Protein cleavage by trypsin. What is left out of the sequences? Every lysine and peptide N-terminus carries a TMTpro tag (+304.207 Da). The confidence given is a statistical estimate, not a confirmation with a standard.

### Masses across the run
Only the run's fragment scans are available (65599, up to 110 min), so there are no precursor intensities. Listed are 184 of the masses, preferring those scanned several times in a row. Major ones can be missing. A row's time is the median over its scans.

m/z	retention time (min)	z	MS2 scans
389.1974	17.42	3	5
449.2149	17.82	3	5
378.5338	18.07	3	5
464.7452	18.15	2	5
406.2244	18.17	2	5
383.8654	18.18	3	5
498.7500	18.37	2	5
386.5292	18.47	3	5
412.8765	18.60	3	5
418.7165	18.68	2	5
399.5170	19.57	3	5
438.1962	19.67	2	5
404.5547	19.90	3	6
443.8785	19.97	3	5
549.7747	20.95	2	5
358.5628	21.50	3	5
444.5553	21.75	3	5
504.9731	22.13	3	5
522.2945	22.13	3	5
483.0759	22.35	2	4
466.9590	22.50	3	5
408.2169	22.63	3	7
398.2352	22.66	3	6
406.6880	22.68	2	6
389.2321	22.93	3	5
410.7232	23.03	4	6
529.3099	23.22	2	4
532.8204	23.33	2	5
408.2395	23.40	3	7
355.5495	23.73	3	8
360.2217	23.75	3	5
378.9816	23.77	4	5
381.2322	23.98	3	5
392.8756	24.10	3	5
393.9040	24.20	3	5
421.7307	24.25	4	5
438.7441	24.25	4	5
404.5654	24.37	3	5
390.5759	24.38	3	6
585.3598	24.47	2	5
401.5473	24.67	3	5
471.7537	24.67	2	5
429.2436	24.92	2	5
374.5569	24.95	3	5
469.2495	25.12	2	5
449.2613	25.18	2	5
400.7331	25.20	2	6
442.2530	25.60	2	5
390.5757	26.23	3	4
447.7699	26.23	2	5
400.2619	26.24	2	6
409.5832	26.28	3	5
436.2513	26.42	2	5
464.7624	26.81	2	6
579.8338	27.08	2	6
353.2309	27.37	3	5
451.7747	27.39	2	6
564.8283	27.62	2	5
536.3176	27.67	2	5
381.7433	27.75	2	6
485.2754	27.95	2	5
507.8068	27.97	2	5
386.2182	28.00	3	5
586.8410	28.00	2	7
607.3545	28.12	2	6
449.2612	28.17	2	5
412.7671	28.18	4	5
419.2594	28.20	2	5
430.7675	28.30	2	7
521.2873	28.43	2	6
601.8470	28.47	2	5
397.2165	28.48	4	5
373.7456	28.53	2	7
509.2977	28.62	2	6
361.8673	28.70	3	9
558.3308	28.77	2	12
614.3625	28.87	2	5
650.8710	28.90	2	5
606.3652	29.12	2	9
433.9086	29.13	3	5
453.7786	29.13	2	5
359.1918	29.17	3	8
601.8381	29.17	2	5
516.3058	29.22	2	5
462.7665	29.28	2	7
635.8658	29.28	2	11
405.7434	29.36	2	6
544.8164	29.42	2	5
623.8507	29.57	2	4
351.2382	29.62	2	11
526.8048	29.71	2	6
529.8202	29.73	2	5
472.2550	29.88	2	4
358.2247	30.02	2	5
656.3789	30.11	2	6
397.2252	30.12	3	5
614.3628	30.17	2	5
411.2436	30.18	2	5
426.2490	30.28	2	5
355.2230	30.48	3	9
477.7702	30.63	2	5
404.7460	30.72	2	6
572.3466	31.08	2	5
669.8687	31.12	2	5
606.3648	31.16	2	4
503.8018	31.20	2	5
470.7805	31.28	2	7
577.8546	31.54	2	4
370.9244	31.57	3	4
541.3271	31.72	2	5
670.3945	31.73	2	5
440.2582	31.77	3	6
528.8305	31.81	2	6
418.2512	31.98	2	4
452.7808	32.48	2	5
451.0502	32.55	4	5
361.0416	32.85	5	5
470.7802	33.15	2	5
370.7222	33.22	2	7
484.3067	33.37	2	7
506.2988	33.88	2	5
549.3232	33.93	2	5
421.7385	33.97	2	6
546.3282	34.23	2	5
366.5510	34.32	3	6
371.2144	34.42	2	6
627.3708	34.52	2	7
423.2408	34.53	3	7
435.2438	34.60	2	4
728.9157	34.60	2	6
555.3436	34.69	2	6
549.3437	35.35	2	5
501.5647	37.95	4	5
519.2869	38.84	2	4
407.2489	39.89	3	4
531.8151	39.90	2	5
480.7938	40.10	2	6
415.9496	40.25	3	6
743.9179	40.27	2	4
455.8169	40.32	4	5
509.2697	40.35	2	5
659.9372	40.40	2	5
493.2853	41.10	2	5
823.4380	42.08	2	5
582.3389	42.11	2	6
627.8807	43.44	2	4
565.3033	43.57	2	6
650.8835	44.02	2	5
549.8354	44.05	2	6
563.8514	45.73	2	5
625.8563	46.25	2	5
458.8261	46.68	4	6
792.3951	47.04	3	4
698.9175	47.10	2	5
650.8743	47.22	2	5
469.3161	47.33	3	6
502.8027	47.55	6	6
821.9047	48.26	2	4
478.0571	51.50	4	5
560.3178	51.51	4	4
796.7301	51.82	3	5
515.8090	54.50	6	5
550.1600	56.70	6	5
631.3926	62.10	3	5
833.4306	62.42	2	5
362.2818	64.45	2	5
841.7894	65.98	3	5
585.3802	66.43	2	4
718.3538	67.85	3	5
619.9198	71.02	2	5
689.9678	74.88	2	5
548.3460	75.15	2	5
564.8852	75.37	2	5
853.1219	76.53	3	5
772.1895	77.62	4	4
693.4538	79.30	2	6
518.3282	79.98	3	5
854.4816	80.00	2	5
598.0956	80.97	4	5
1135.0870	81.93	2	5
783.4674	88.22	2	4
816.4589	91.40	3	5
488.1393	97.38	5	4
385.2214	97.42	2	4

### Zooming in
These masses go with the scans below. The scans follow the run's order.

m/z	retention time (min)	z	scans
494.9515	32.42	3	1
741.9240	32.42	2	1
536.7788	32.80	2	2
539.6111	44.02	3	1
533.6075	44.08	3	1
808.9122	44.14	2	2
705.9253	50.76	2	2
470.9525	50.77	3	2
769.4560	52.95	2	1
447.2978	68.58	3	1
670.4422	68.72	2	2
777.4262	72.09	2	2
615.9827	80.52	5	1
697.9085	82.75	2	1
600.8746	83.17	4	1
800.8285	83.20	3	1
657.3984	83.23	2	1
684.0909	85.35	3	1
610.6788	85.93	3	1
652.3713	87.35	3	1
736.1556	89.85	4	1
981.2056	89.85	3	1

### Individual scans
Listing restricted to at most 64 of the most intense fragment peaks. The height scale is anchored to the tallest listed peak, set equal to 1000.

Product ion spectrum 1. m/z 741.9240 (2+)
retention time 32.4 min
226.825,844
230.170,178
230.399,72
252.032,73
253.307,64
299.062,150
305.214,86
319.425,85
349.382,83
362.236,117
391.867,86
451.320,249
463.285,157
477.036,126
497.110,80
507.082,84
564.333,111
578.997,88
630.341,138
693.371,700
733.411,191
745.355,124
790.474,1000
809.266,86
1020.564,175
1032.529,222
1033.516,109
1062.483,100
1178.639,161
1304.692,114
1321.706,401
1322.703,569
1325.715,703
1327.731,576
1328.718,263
Fragment matches: {"y(4)": 790.47, "b(4)": 693.37, "y(1)": 451.32, "b(7)": 1032.53, "parent-NH3(2+)": 733.41, "y(6)": 1020.56, "b(2)": 463.29, "b(1)": 362.24, "b(3)": 564.33, "intact tag": 305.21}
Interpretation: GTTEPNQK (0.95)

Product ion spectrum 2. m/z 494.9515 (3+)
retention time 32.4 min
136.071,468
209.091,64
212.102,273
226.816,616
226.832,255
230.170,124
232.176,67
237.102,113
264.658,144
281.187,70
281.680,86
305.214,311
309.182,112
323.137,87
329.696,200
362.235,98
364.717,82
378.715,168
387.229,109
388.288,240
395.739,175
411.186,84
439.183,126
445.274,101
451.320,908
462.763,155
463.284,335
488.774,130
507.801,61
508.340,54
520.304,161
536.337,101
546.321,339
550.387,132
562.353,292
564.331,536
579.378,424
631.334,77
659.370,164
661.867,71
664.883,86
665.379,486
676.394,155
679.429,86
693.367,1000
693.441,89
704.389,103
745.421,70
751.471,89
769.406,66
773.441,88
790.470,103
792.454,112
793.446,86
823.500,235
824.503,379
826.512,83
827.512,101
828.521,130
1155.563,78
The same neutral mass as scan 1, at another charge and at about the same time. The peaks in common include that scan's b(1), b(2), b(3), b(4), y(1) and y(4).
Fragment matches: {"b(4)": 693.37, "y(1)": 451.32, "b(3)": 564.33, "a(4)": 665.38, "y(2)": 579.38, "b(3)-H2O": 546.32, "b(2)": 463.28, "intact tag": 305.21, "y(2)-NH3": 562.35, "int(PN)": 212.10, "y(4)(2+)": 395.74, "y(3)-NH3": 676.39, "y(4)-NH3(2+)": 387.23, "y(4)": 790.47, "a(3)": 536.34, "b(2)-H2O": 445.27, "b(1)": 362.24, "y(4)-NH3": 773.44, "y(2)-NH3(2+)": 281.68}
Interpretation: GTTEPNQK (0.99)

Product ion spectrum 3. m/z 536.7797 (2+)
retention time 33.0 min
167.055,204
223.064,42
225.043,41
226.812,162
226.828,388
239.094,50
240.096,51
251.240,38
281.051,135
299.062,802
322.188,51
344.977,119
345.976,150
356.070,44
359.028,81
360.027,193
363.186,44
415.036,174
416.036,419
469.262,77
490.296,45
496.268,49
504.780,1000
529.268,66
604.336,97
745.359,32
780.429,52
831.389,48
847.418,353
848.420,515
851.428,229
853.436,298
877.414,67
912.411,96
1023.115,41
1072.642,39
Fragment matches: {"parent-CH4SO(2+)": 504.78, "b(4)": 604.34, "y(2)": 322.19, "b(3)": 490.30}
Interpretation: GGANM[Oxidation]FR (0.90)

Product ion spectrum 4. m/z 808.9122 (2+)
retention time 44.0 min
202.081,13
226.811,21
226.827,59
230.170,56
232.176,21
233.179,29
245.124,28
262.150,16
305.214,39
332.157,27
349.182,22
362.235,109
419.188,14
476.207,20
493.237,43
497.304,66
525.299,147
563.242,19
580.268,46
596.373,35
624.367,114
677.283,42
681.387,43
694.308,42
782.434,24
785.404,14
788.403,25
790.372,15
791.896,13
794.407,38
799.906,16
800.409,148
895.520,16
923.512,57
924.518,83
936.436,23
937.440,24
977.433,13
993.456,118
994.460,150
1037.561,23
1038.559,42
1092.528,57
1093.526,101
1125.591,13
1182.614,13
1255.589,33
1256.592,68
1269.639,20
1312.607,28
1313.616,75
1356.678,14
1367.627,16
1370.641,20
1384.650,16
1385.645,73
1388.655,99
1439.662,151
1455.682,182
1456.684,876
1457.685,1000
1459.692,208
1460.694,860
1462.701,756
Fragment matches: {"b(2)": 525.30, "y(10)": 993.46, "b(3)": 624.37, "b(1)": 362.24, "a(2)": 497.30, "y(11)": 1092.53, "b(6)": 923.51, "y(6)": 580.27, "b(4)": 681.39, "y(5)": 493.24, "y(7)": 694.31, "y(7)-NH3": 677.28, "intact tag": 305.21, "a(3)": 596.37, "y(12)": 1255.59, "y(2)-NH3": 245.12, "y(3)-NH3": 332.16, "y(9) 13C": 937.44, "b(7)": 1037.56, "y(9)": 936.44, "y(3)": 349.18, "y(5)-NH3": 476.21, "y(6)-NH3": 563.24, "y(2)": 262.15, "a(6)": 895.52, "parent-H2O(2+)": 799.91, "y(8)-NH3": 790.37, "y(4)-NH3": 419.19}
Interpretation: GYVGEINSGSSSR (0.99)

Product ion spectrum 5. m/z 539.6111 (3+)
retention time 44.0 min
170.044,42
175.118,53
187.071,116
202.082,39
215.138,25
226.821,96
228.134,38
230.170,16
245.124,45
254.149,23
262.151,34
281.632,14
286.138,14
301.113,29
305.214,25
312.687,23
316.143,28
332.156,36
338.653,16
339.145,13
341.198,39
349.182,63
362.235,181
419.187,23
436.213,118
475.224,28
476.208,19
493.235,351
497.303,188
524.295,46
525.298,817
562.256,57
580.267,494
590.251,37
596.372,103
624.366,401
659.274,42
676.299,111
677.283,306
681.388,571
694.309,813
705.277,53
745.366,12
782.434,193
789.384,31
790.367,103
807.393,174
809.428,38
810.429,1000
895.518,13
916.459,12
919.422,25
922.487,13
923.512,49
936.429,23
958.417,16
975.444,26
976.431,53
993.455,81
Same neutral mass as scan 4, in a different charge state and at about the same time. The peaks in common include scan 4's b(6), y(2), y(3), y(5), y(6), y(7), y(9) and y(10).
Fragment matches: {"b(5)": 810.43, "b(2)": 525.30, "y(7)": 694.31, "b(4)": 681.39, "y(6)": 580.27, "b(3)": 624.37, "y(5)": 493.24, "y(7)-NH3": 677.28, "a(5)": 782.43, "a(2)": 497.30, "b(1)": 362.24, "y(8)": 807.39, "y(4)": 436.21, "int(GE)": 187.07, "y(7)-H2O": 676.30, "y(8)-NH3": 790.37, "a(3)": 596.37, "y(10)": 993.46, "y(3)": 349.18, "y(6)-H2O": 562.26, "y(1)": 175.12, "y(10)-NH3": 976.43, "b(6)": 923.51, "y(2)-NH3": 245.12, "int(NS)": 202.08, "int(IN)": 228.13, "y(3)-NH3": 332.16, "y(2)": 262.15, "y(8)-H2O": 789.38, "y(5)-H2O": 475.22, "y(10)-H2O": 975.44, "intact tag": 305.21, "y(9)": 936.43, "y(4)-NH3": 419.19, "y(5)-NH3": 476.21, "y(7)-H2O(2+)": 338.65, "y(6)-H2O(2+)": 281.63, "int(VGE)": 286.14, "y(7)-NH3(2+)": 339.15, "a(6)": 895.52}
Interpretation: GYVGEINSGSSSR (0.99)

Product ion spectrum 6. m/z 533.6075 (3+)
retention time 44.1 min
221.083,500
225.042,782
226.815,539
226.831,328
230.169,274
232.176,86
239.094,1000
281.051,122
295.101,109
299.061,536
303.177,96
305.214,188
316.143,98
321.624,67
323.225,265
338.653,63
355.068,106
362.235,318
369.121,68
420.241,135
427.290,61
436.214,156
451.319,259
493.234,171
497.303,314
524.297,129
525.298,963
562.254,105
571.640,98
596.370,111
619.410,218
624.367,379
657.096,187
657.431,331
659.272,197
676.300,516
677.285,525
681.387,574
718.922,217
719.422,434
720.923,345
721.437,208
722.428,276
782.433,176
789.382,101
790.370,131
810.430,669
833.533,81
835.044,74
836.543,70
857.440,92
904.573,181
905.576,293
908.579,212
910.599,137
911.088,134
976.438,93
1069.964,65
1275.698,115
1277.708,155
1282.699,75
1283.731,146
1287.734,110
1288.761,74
Relative to scan 4, this peptide measures about 18.01 Da lighter. Recurring here: scan 4's b(1), b(2), b(3), b(4) and y(5). Moved by the same mass: that scan's y(6) to 562.25, y(7) to 676.30.
Fragment matches: {"b(2)": 525.30, "b(5)": 810.43, "b(4)": 681.39, "y(7)": 676.30, "b(3)": 624.37, "b(1)": 362.24, "a(2)": 497.30, "y(7)-NH3": 659.27, "intact tag": 305.21, "a(5)": 782.43, "y(5)": 493.23, "y(4)": 436.21, "a(3)": 596.37, "y(6)": 562.25, "y(8)": 789.38, "y(7)(2+)": 338.65}
Interpretation: GYVGEINS[Dehydrated]GSSSR (0.90)

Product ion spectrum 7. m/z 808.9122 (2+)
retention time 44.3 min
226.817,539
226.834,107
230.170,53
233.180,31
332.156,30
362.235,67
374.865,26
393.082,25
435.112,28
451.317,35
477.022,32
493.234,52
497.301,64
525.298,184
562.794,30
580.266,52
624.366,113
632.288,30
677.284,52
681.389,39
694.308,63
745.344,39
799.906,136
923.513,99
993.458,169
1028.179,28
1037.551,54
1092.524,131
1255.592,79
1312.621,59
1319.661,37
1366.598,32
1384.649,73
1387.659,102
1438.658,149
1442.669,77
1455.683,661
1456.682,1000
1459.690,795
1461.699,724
Same precursor as scan 4 and at about the same time. The peaks in common include scan 4's b(6), b(7), y(5), y(6), y(7), y(10), y(11) and y(12).
Fragment matches: {"b(2)": 525.30, "y(10)": 993.46, "parent-H2O(2+)": 799.91, "y(11)": 1092.52, "b(3)": 624.37, "b(6)": 923.51, "y(12)": 1255.59, "b(1)": 362.24, "a(2)": 497.30, "y(7)": 694.31, "b(7)": 1037.55, "y(7)-NH3": 677.28, "y(6)": 580.27, "y(5)": 493.23, "b(4)": 681.39, "y(3)-NH3": 332.16}
Interpretation: GYVGEINSGSSSR (0.99)

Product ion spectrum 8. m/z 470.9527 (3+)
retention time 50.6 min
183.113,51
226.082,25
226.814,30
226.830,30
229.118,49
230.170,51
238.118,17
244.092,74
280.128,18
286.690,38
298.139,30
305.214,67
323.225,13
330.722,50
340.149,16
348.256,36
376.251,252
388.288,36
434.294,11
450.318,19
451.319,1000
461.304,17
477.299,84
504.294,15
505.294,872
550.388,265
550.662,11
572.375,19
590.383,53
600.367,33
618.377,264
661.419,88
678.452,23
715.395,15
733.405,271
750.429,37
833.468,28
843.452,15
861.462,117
Fragment matches: {"y(1)": 451.32, "b(2)": 505.29, "b(4)": 733.41, "y(2)": 550.39, "b(3)": 618.38, "b(1)": 376.25, "b(5)": 861.46, "y(3)-NH3": 661.42, "a(2)": 477.30, "int(DQ)": 244.09, "intact tag": 305.21, "a(3)": 590.38, "int(ID)": 229.12, "a(1)": 348.26, "b(3)-H2O": 600.37, "a(5)": 833.47, "y(3)": 678.45, "b(5)-H2O": 843.45, "b(4)-H2O": 715.40, "y(1)-NH3": 434.29}
Interpretation: AEIDQVK (0.98)

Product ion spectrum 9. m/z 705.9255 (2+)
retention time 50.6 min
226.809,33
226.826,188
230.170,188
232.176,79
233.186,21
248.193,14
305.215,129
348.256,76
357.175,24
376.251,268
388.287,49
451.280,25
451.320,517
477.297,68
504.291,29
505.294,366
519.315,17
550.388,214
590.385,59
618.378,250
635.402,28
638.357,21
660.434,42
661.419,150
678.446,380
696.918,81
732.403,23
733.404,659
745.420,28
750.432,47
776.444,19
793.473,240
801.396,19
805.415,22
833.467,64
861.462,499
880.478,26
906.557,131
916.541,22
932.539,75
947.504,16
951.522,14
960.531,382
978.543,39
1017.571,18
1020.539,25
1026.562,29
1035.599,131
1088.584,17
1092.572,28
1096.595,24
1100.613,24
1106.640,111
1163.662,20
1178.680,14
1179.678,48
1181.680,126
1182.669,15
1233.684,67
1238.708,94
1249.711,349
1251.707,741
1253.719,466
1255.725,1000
Same neutral mass as scan 8, at another charge and at about the same time. The peaks in common include that scan's b(1), b(2), b(3), b(4), b(5), y(1), y(2) and y(3).
Fragment matches: {"b(4)": 733.40, "y(1)": 451.32, "b(5)": 861.46, "b(6)": 960.53, "y(3)": 678.45, "b(2)": 505.29, "b(1)": 376.25, "b(3)": 618.38, "y(4)": 793.47, "y(2)": 550.39, "y(3)-NH3": 661.42, "y(6)": 1035.60, "y(5)": 906.56, "intact tag": 305.22, "parent-H2O(2+)": 696.92, "a(1)": 348.26, "a(6)": 932.54, "a(2)": 477.30, "a(5)": 833.47, "a(3)": 590.39, "y(3)-H2O": 660.43, "int(IDQ)": 357.18, "y(4)-NH3": 776.44}
Interpretation: AEIDQVK (0.99)

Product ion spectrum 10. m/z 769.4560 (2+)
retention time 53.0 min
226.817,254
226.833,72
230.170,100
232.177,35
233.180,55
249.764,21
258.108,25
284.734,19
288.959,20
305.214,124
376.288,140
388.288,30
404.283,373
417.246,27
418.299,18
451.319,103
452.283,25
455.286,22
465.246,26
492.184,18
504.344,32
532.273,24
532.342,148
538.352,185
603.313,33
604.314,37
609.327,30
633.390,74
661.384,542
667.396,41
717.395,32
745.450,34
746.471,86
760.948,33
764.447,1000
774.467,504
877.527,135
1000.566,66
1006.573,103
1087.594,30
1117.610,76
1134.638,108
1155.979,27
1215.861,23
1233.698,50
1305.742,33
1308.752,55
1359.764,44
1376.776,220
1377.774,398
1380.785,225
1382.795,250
Fragment matches: {"y(4)": 764.45, "b(3)": 661.38, "b(4)": 774.47, "b(1)": 404.28, "y(2)": 538.35, "b(2)": 532.34, "a(1)": 376.29, "y(5)": 877.53, "intact tag": 305.21, "y(7)": 1134.64, "y(6)": 1006.57, "y(1)": 451.32, "a(4)": 746.47, "y(7)-NH3": 1117.61, "a(3)": 633.39, "b(6)": 1000.57, "y(3)": 667.40, "parent-NH3(2+)": 760.95, "a(2)": 504.34, "b(7)": 1087.59, "int(QE)": 258.11}
Interpretation: VQELPESK (0.99)

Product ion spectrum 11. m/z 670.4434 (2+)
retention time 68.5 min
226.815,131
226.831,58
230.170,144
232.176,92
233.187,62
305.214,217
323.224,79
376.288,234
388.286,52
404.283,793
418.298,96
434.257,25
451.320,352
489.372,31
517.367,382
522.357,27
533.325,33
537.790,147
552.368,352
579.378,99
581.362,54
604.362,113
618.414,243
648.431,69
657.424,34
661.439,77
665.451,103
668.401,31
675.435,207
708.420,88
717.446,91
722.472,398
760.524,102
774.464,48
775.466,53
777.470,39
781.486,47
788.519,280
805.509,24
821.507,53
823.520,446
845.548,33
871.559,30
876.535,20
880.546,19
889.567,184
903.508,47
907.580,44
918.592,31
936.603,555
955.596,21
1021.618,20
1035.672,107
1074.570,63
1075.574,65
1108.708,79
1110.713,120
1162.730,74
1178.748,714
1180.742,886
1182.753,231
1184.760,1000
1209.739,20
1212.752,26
Fragment matches: {"b(1)": 404.28, "y(6)": 936.60, "y(5)": 823.52, "y(4)": 722.47, "b(2)": 517.37, "y(2)": 552.37, "y(1)": 451.32, "b(5)": 788.52, "b(3)": 618.41, "a(1)": 376.29, "intact tag": 305.21, "b(4)": 675.44, "b(6)": 889.57, "y(3)": 665.45, "a(5)": 760.52, "parent-H2O(2+)": 661.44, "y(3)-NH3": 648.43, "b(4)-H2O": 657.42, "a(2)": 489.37, "y(6)-H2O": 918.59, "b(6)-H2O": 871.56, "y(5)-H2O": 805.51}
Interpretation: VLTGLTK (0.99)

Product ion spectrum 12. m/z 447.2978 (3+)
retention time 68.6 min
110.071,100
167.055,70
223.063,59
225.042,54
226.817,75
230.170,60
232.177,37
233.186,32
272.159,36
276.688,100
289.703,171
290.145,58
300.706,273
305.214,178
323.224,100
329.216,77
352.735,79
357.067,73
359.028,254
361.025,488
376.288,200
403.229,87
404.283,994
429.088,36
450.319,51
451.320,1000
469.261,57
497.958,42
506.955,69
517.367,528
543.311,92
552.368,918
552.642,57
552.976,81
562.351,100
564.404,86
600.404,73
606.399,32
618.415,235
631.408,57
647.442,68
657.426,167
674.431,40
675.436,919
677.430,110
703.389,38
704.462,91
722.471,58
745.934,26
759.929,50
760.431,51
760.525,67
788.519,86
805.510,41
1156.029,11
The same neutral mass as scan 11, in a different charge state and at about the same time. Recurring here: scan 11's b(1), b(2), b(3), b(4), b(5), y(1), y(2) and y(4).
Fragment matches: {"y(1)": 451.32, "b(1)": 404.28, "b(4)": 675.44, "y(2)": 552.37, "b(2)": 517.37, "b(3)": 618.42, "a(1)": 376.29, "intact tag": 305.21, "b(4)-H2O": 657.43, "y(2)(2+)": 276.69, "y(4)-H2O": 704.46, "b(5)": 788.52, "y(4)-H2O(2+)": 352.74, "b(3)-H2O": 600.40, "y(3)-H2O": 647.44, "a(5)": 760.53, "y(4)": 722.47, "y(5)-H2O": 805.51, "int(LTG)": 272.16}
Interpretation: VLTGLTK (0.99)

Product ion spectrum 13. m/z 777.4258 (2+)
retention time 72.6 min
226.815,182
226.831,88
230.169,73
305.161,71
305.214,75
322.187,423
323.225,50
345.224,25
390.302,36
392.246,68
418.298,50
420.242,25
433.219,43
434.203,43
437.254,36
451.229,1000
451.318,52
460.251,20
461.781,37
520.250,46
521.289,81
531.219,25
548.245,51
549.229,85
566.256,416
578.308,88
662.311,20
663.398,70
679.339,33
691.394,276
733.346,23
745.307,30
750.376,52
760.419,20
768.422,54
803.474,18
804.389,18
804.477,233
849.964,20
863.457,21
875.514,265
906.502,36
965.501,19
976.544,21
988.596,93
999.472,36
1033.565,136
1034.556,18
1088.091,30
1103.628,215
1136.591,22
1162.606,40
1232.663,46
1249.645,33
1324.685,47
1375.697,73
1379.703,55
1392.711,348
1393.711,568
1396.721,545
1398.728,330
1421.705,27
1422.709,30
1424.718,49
Fragment matches: {"y(3)": 451.23, "y(2)": 322.19, "y(4)": 566.26, "b(4)": 691.39, "b(6)": 875.51, "b(5)": 804.48, "b(8)": 1103.63, "y(9)": 1033.57, "b(7)": 988.60, "b(3)": 578.31, "y(4)-NH3": 549.23, "b(2)": 521.29, "intact tag": 305.21, "y(2)-NH3": 305.16, "a(4)": 663.40, "b(1)": 392.25, "parent-H2O(2+)": 768.42, "y(6)": 750.38, "y(4)-H2O": 548.25, "b(9)": 1232.66, "y(3)-NH3": 434.20, "y(3)-H2O": 433.22, "y(10)": 1162.61, "y(5)": 679.34, "y(6)-NH3": 733.35, "y(7)": 863.46, "y(8)": 976.54, "y(5)-NH3": 662.31}
Interpretation: SEGLIAIN[Deamidated]EFR (0.99)

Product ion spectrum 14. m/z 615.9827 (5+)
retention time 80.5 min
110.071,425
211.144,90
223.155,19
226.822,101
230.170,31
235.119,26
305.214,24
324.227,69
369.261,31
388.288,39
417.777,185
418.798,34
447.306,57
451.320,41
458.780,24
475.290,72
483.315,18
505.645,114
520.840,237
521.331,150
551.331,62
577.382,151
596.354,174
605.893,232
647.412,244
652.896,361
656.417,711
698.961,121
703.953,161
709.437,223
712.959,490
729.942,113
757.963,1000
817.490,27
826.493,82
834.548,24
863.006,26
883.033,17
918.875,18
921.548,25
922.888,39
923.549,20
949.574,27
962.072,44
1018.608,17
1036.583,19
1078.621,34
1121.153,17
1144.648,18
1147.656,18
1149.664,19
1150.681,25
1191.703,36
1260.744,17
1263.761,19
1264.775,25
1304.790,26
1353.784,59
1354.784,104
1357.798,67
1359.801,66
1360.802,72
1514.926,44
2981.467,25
Fragment matches: {"y(10)(2+)": 757.96, "b(7)(2+)": 656.42, "b(8)(2+)": 712.96, "immonium H": 110.07, "y(8)(2+)": 652.90, "b(7)-H2O(2+)": 647.41, "b(4)(2+)": 520.84, "b(6)(2+)": 605.89, "y(9)(2+)": 709.44, "y(4)(2+)": 417.78, "y(7)(2+)": 596.35, "b(8)-H2O(2+)": 703.95, "b(5)(2+)": 577.38, "b(9)(3+)": 521.33, "y(10)(3+)": 505.65, "int(PL)": 211.14, "y(11)(2+)": 826.49, "y(5)(2+)": 475.29, "int(PLL)": 324.23, "y(11)(3+)": 551.33, "b(3)(2+)": 447.31, "y(14)(2+)": 962.07, "y(10)": 1514.93, "y(7)": 1191.70, "b(2)(2+)": 418.80, "y(6)": 1078.62, "b(1)(2+)": 369.26, "y(11)-H2O(2+)": 817.49, "y(5)": 949.57, "int(HP)": 235.12, "y(8)": 1304.79, "intact tag": 305.21, "y(4)": 834.55, "y(12)(2+)": 883.03, "y(15)(2+)": 1018.61}
Interpretation: KVGFIGTLHPLLLEDNKIR (0.99)

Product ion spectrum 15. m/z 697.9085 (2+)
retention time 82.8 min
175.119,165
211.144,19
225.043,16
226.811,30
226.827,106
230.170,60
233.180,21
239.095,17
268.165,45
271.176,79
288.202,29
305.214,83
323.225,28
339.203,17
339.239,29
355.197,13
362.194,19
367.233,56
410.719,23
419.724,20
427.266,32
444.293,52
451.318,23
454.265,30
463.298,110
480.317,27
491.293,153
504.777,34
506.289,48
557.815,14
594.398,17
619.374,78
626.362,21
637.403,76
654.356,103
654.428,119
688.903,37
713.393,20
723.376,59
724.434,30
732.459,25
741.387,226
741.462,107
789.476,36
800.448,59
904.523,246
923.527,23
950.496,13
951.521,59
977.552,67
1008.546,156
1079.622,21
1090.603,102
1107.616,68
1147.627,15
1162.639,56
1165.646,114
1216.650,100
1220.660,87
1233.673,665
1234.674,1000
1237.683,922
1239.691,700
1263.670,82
Fragment matches: {"y(8)": 904.52, "b(3)": 741.39, "y(1)": 175.12, "b(6)": 1008.55, "b(1)": 491.29, "y(6)": 654.43, "a(1)": 463.30, "y(7)": 741.46, "b(2)": 654.36, "intact tag": 305.21, "y(2)-NH3": 271.18, "y(6)-NH3": 637.40, "b(7)": 1107.62, "b(3)-H2O": 723.38, "b(5)": 951.52, "int(PIGV)": 367.23, "y(4)": 444.29, "int(PIG)": 268.17, "parent-H2O(2+)": 688.90, "y(4)-NH3": 427.27, "y(7)-NH3": 724.43, "y(2)": 288.20, "int(PIGVL)": 480.32, "a(5)": 923.53, "a(2)": 626.36, "a(7)": 1079.62, "a(3)": 713.39, "int(SPIG)": 355.20}
Interpretation: WYSPIGVLR (0.99)

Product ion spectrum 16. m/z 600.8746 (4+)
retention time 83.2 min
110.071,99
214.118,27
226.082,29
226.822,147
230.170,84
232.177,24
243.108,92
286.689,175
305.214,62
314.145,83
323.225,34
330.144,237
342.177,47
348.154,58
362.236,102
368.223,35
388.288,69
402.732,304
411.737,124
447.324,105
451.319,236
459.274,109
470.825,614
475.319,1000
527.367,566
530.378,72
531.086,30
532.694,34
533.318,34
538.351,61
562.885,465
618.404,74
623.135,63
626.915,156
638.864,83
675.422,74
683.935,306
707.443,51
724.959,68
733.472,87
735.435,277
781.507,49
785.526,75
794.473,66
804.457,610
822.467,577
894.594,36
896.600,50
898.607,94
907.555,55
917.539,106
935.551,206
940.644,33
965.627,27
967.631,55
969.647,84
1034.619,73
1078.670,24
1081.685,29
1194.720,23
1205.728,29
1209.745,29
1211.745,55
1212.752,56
Fragment matches: {"b(2)": 475.32, "y(3)(2+)": 470.83, "b(5)-H2O": 804.46, "b(5)": 822.47, "y(4)(2+)": 527.37, "y(5)(2+)": 562.89, "y(7)(2+)": 683.94, "b(4)": 735.44, "int(PYS-H2O)": 330.14, "y(1)": 451.32, "b(6)": 935.55, "y(6)(2+)": 626.92, "b(6)-H2O": 917.54, "a(2)": 447.32, "b(1)": 362.24, "int(NQ)": 243.11, "y(8)(2+)": 733.47, "int(NQA)": 314.15, "y(6)-NH3(2+)": 618.40, "y(7)-NH3(2+)": 675.42, "b(7)": 1034.62, "y(8)-NH3(2+)": 724.96, "a(5)": 794.47, "intact tag": 305.21, "int(PYS)": 348.15, "a(6)": 907.56, "a(4)": 707.44, "int(VNQ)": 342.18, "y(3)": 940.64, "int(VN)": 214.12}
Interpretation: GLPYSIVNQALGKK (0.99)

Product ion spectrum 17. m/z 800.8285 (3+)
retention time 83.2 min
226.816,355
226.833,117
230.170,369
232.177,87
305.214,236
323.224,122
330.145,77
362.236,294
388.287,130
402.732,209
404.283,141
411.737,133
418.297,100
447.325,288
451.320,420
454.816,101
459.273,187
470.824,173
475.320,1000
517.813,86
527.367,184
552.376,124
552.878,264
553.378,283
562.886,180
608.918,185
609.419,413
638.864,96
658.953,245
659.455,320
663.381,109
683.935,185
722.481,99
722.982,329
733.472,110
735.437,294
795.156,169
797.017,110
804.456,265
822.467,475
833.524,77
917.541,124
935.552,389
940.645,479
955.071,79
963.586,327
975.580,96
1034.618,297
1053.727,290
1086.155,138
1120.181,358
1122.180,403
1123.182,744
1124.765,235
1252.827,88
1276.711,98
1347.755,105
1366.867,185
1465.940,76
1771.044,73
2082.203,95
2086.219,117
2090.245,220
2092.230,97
Same neutral mass as scan 16, at another charge and at about the same time. The peaks in common include scan 16's b(7), y(1), y(3), y(3)(2+), y(4)(2+), y(5)(2+), y(7)(2+) and y(8)(2+).
Fragment matches: {"b(2)": 475.32, "y(3)": 940.65, "b(5)": 822.47, "y(1)": 451.32, "b(6)": 935.55, "y(12)(2+)": 963.59, "b(7)": 1034.62, "b(1)": 362.24, "b(4)": 735.44, "y(4)": 1053.73, "a(2)": 447.33, "b(5)-H2O": 804.46, "intact tag": 305.21, "y(5)": 1124.77, "y(7)": 1366.87, "y(7)(2+)": 683.94, "y(4)(2+)": 527.37, "y(5)(2+)": 562.89, "y(3)(2+)": 470.82, "parent-NH3(3+)": 795.16, "b(6)-H2O": 917.54, "y(8)(2+)": 733.47, "b(10)": 1347.76, "b(9)": 1276.71, "b(13)(2+)": 975.58, "y(6)": 1252.83, "y(12)-NH3(2+)": 955.07, "y(10)(2+)": 833.52, "y(8)": 1465.94}
Interpretation: GLPYSIVNQALGKK (0.99)

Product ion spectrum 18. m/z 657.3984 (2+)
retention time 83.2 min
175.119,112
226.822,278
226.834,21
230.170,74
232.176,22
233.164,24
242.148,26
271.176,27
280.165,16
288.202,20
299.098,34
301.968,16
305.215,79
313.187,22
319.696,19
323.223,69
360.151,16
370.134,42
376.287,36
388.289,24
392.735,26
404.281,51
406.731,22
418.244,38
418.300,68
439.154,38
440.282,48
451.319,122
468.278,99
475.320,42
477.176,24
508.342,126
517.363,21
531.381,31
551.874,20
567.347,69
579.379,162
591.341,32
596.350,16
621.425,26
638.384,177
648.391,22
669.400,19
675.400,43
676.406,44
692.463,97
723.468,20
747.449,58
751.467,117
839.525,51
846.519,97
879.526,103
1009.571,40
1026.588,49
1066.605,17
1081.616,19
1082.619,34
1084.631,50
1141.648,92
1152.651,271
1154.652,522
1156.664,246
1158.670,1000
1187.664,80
Fragment matches: {"b(3)": 638.38, "b(4)": 751.47, "y(1)": 175.12, "b(5)": 879.53, "b(1)": 468.28, "y(7)": 846.52, "intact tag": 305.22, "b(2)": 567.35, "y(6)": 747.45, "b(6)": 1026.59, "a(1)": 440.28, "y(5)": 676.41, "b(6)-NH3": 1009.57, "y(3)-NH3": 418.24, "y(2)-NH3": 271.18, "int(ALQ)": 313.19, "parent-H2O(2+)": 648.39, "y(2)": 288.20, "a(4)": 723.47}
Interpretation: YVALQFLR (0.99)

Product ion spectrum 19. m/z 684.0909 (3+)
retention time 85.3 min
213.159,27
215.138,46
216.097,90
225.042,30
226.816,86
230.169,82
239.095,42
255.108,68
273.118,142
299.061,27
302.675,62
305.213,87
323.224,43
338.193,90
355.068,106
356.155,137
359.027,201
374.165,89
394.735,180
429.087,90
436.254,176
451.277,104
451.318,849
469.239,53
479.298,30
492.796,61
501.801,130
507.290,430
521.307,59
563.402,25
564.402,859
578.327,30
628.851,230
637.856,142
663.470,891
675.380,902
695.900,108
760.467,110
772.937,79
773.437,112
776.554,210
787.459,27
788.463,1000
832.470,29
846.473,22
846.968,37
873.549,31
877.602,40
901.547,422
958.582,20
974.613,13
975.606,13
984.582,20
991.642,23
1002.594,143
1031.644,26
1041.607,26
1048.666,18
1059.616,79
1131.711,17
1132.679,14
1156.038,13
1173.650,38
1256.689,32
Fragment matches: {"b(5)": 788.46, "b(4)": 675.38, "y(3)": 663.47, "y(2)": 564.40, "y(1)": 451.32, "b(2)": 507.29, "b(6)": 901.55, "y(4)": 776.55, "b(1)": 436.25, "b(7)": 1002.59, "int(TGN)": 273.12, "a(5)": 760.47, "int(NT)": 216.10, "int(TGNT)": 374.17, "intact tag": 305.21, "b(8)": 1059.62, "int(TGN-H2O)": 255.11, "int(LT)": 215.14, "y(5)": 877.60, "b(9)": 1173.65, "b(10)-H2O": 1256.69, "a(6)": 873.55, "a(2)": 479.30, "int(IV)": 213.16, "b(8)-H2O": 1041.61, "y(7)-NH3": 1031.64, "y(6)": 991.64, "b(7)-H2O": 984.58, "y(7)": 1048.67, "y(8)-H2O": 1131.71, "y(8)-NH3": 1132.68, "y(6)-NH3": 974.61}
Interpretation: MAPALLTGNTIVIK (0.99)

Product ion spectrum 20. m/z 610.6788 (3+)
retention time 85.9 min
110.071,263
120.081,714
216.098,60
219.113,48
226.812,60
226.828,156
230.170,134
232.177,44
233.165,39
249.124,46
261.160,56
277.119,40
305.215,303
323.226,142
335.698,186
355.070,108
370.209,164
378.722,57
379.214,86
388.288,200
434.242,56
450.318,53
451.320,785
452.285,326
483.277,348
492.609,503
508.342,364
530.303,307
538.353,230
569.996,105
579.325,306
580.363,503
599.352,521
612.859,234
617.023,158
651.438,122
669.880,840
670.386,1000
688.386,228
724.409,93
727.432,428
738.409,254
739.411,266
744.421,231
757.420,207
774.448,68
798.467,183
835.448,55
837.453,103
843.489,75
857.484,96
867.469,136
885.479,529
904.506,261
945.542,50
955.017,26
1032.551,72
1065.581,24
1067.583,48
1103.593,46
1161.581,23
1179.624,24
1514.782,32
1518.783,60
Fragment matches: {"b(3)": 670.39, "y(1)": 451.32, "immonium F": 120.08, "b(5)": 885.48, "b(2)": 599.35, "y(2)": 580.36, "y(3)": 727.43, "b(1)": 452.29, "intact tag": 305.22, "b(4)-H2O": 739.41, "b(4)": 757.42, "y(4)": 798.47, "b(5)-H2O": 867.47, "a(5)": 857.48, "b(6)": 1032.55, "int(SQ)": 216.10, "y(5)": 945.54, "int(FA)": 219.11, "b(7)": 1103.59, "int(FE-CO)": 249.12, "int(FE)": 277.12}
Interpretation: FFASQFAFEK (0.90)

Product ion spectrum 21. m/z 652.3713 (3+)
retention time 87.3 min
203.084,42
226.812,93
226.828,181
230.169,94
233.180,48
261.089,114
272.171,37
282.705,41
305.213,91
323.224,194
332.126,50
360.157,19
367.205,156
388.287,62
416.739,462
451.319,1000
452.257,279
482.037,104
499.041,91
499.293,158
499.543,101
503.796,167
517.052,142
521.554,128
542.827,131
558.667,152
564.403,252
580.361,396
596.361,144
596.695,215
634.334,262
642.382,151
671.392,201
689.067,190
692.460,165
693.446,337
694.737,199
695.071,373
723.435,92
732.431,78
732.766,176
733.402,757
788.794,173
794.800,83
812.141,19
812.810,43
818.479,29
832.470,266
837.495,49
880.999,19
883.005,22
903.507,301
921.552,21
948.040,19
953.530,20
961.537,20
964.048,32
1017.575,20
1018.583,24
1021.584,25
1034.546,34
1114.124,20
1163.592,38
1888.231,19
Fragment matches: {"y(1)": 451.32, "b(4)": 733.40, "y(2)": 580.36, "y(3)": 693.45, "b(6)": 903.51, "b(5)": 832.47, "b(3)": 634.33, "intact tag": 305.21, "int(AME)": 332.13, "b(8)": 1163.59, "b(7)": 1034.55, "y(5)": 921.55, "int(MEV)": 360.16}
Interpretation: DDVVVAMEVLEK (0.99)

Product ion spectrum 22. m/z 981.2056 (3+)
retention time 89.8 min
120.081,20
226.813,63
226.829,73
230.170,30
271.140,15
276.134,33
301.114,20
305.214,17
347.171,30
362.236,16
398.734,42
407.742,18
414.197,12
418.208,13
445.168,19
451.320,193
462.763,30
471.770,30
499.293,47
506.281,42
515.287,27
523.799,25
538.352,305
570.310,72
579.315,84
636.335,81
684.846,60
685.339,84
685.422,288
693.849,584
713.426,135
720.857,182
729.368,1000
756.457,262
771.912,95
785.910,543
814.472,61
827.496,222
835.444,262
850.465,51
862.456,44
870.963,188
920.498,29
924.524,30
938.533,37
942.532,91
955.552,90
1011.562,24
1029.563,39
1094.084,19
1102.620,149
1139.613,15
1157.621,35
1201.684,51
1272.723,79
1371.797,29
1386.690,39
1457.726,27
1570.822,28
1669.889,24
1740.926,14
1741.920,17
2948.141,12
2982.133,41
Fragment matches: {"b(11)(2+)": 729.37, "b(10)(2+)": 693.85, "b(12)(2+)": 785.91, "y(2)": 538.35, "y(3)": 685.42, "b(13)(2+)": 835.44, "y(4)": 756.46, "y(5)": 827.50, "y(1)": 451.32, "b(14)(2+)": 870.96, "b(11)-NH3(2+)": 720.86, "y(7)": 1102.62, "b(4)": 713.43, "b(6)": 942.53, "y(6)": 955.55, "b(10)-NH3(2+)": 685.34, "b(8)(2+)": 579.32, "b(9)(2+)": 636.34, "y(9)": 1272.72, "b(8)-H2O(2+)": 570.31, "b(5)": 814.47, "b(10)-H2O(2+)": 684.85, "y(8)": 1201.68, "b(2)": 499.29, "b(14)-NH3(2+)": 862.46, "b(5)-H2O(2+)": 398.73, "b(7)-H2O(2+)": 506.28, "b(10)": 1386.69, "b(7)": 1029.56, "y(6)-NH3": 938.53, "b(8)": 1157.62, "int(FQ)": 276.13, "b(6)-H2O(2+)": 462.76, "int(FQA)": 347.17, "b(6)(2+)": 471.77, "b(6)-H2O": 924.52, "y(10)": 1371.80, "b(15)(2+)": 920.50, "b(12)": 1570.82, "b(11)": 1457.73, "b(7)(2+)": 515.29, "b(7)-H2O": 1011.56, "b(13)": 1669.89, "int(NDA)": 301.11, "immonium F": 120.08, "int(SQND)": 445.17, "b(5)(2+)": 407.74, "b(14) 13C": 1741.92, "intact tag": 305.21, "b(1)": 362.24, "int(QAA)": 271.14, "b(8)-H2O": 1139.61, "b(14)": 1740.93, "int(FQAA)": 418.21, "int(NDAL)": 414.20}
Interpretation: GHTLTQSQNDALVAVFQAAFSK (0.99)

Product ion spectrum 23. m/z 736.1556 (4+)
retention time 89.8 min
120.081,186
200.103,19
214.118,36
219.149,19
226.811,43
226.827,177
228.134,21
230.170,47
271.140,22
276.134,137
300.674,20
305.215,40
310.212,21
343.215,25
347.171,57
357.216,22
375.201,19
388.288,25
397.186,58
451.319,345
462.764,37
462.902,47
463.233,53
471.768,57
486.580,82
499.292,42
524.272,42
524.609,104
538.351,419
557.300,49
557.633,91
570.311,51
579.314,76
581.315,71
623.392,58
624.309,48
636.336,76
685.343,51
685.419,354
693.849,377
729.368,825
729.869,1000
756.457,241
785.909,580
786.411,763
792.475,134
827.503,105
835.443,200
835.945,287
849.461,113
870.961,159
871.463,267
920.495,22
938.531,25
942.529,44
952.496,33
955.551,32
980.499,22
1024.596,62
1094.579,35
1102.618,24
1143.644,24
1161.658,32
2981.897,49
The same neutral mass as scan 22, at another charge and at about the same time. The peaks in common include scan 22's b(14)(2+), b(15)(2+), y(1), y(2), y(3), y(4), y(6) and y(7).
Fragment matches: {"b(11)(2+) 13C": 729.87, "b(11)(2+)": 729.37, "b(12)(2+) 13C": 786.41, "b(12)(2+)": 785.91, "y(2)": 538.35, "b(10)(2+)": 693.85, "y(3)": 685.42, "y(1)": 451.32, "b(13)(2+) 13C": 835.95, "b(14)(2+) 13C": 871.46, "y(4)": 756.46, "b(13)(2+)": 835.44, "immonium F": 120.08, "b(14)(2+)": 870.96, "int(FQ)": 276.13, "b(8)(2+)": 579.31, "b(9)(2+)": 636.34, "int(FQA)": 347.17, "b(6)(2+)": 471.77, "b(8)-H2O(2+)": 570.31, "b(6)": 942.53, "b(2)": 499.29, "intact tag": 305.22, "b(6)-H2O(2+)": 462.76, "y(6)": 955.55, "y(3)(2+)": 343.22, "y(6)-NH3": 938.53, "y(7)": 1102.62, "b(15)(2+)": 920.50, "int(QAA)": 271.14, "b(4)(2+)": 357.22, "b(3)(2+)": 300.67, "int(QA)": 200.10, "int(VFQ)": 375.20}
Interpretation: GHTLTQSQNDALVAVFQAAFSK (0.99)

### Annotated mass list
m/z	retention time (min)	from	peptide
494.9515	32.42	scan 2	GTTEPNQK
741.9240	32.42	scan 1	GTTEPNQK
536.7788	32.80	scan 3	GGANM[Oxidation]FR
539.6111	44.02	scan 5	GYVGEINSGSSSR
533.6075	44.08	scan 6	GYVGEINS[Dehydrated]GSSSR
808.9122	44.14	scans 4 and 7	GYVGEINSGSSSR
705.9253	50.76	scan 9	AEIDQVK
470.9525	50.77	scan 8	AEIDQVK
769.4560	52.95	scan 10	VQELPESK
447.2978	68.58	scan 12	VLTGLTK
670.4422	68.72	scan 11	VLTGLTK
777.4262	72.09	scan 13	SEGLIAIN[Deamidated]EFR
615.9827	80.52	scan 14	KVGFIGTLHPLLLEDNKIR
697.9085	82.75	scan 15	WYSPIGVLR
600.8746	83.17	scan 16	GLPYSIVNQALGKK
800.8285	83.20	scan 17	GLPYSIVNQALGKK
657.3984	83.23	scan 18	YVALQFLR
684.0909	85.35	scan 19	MAPALLTGNTIVIK
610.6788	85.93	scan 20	FFASQFAFEK
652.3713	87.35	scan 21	DDVVVAMEVLEK
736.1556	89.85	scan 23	GHTLTQSQNDALVAVFQAAFSK
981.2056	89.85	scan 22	GHTLTQSQNDALVAVFQAAFSK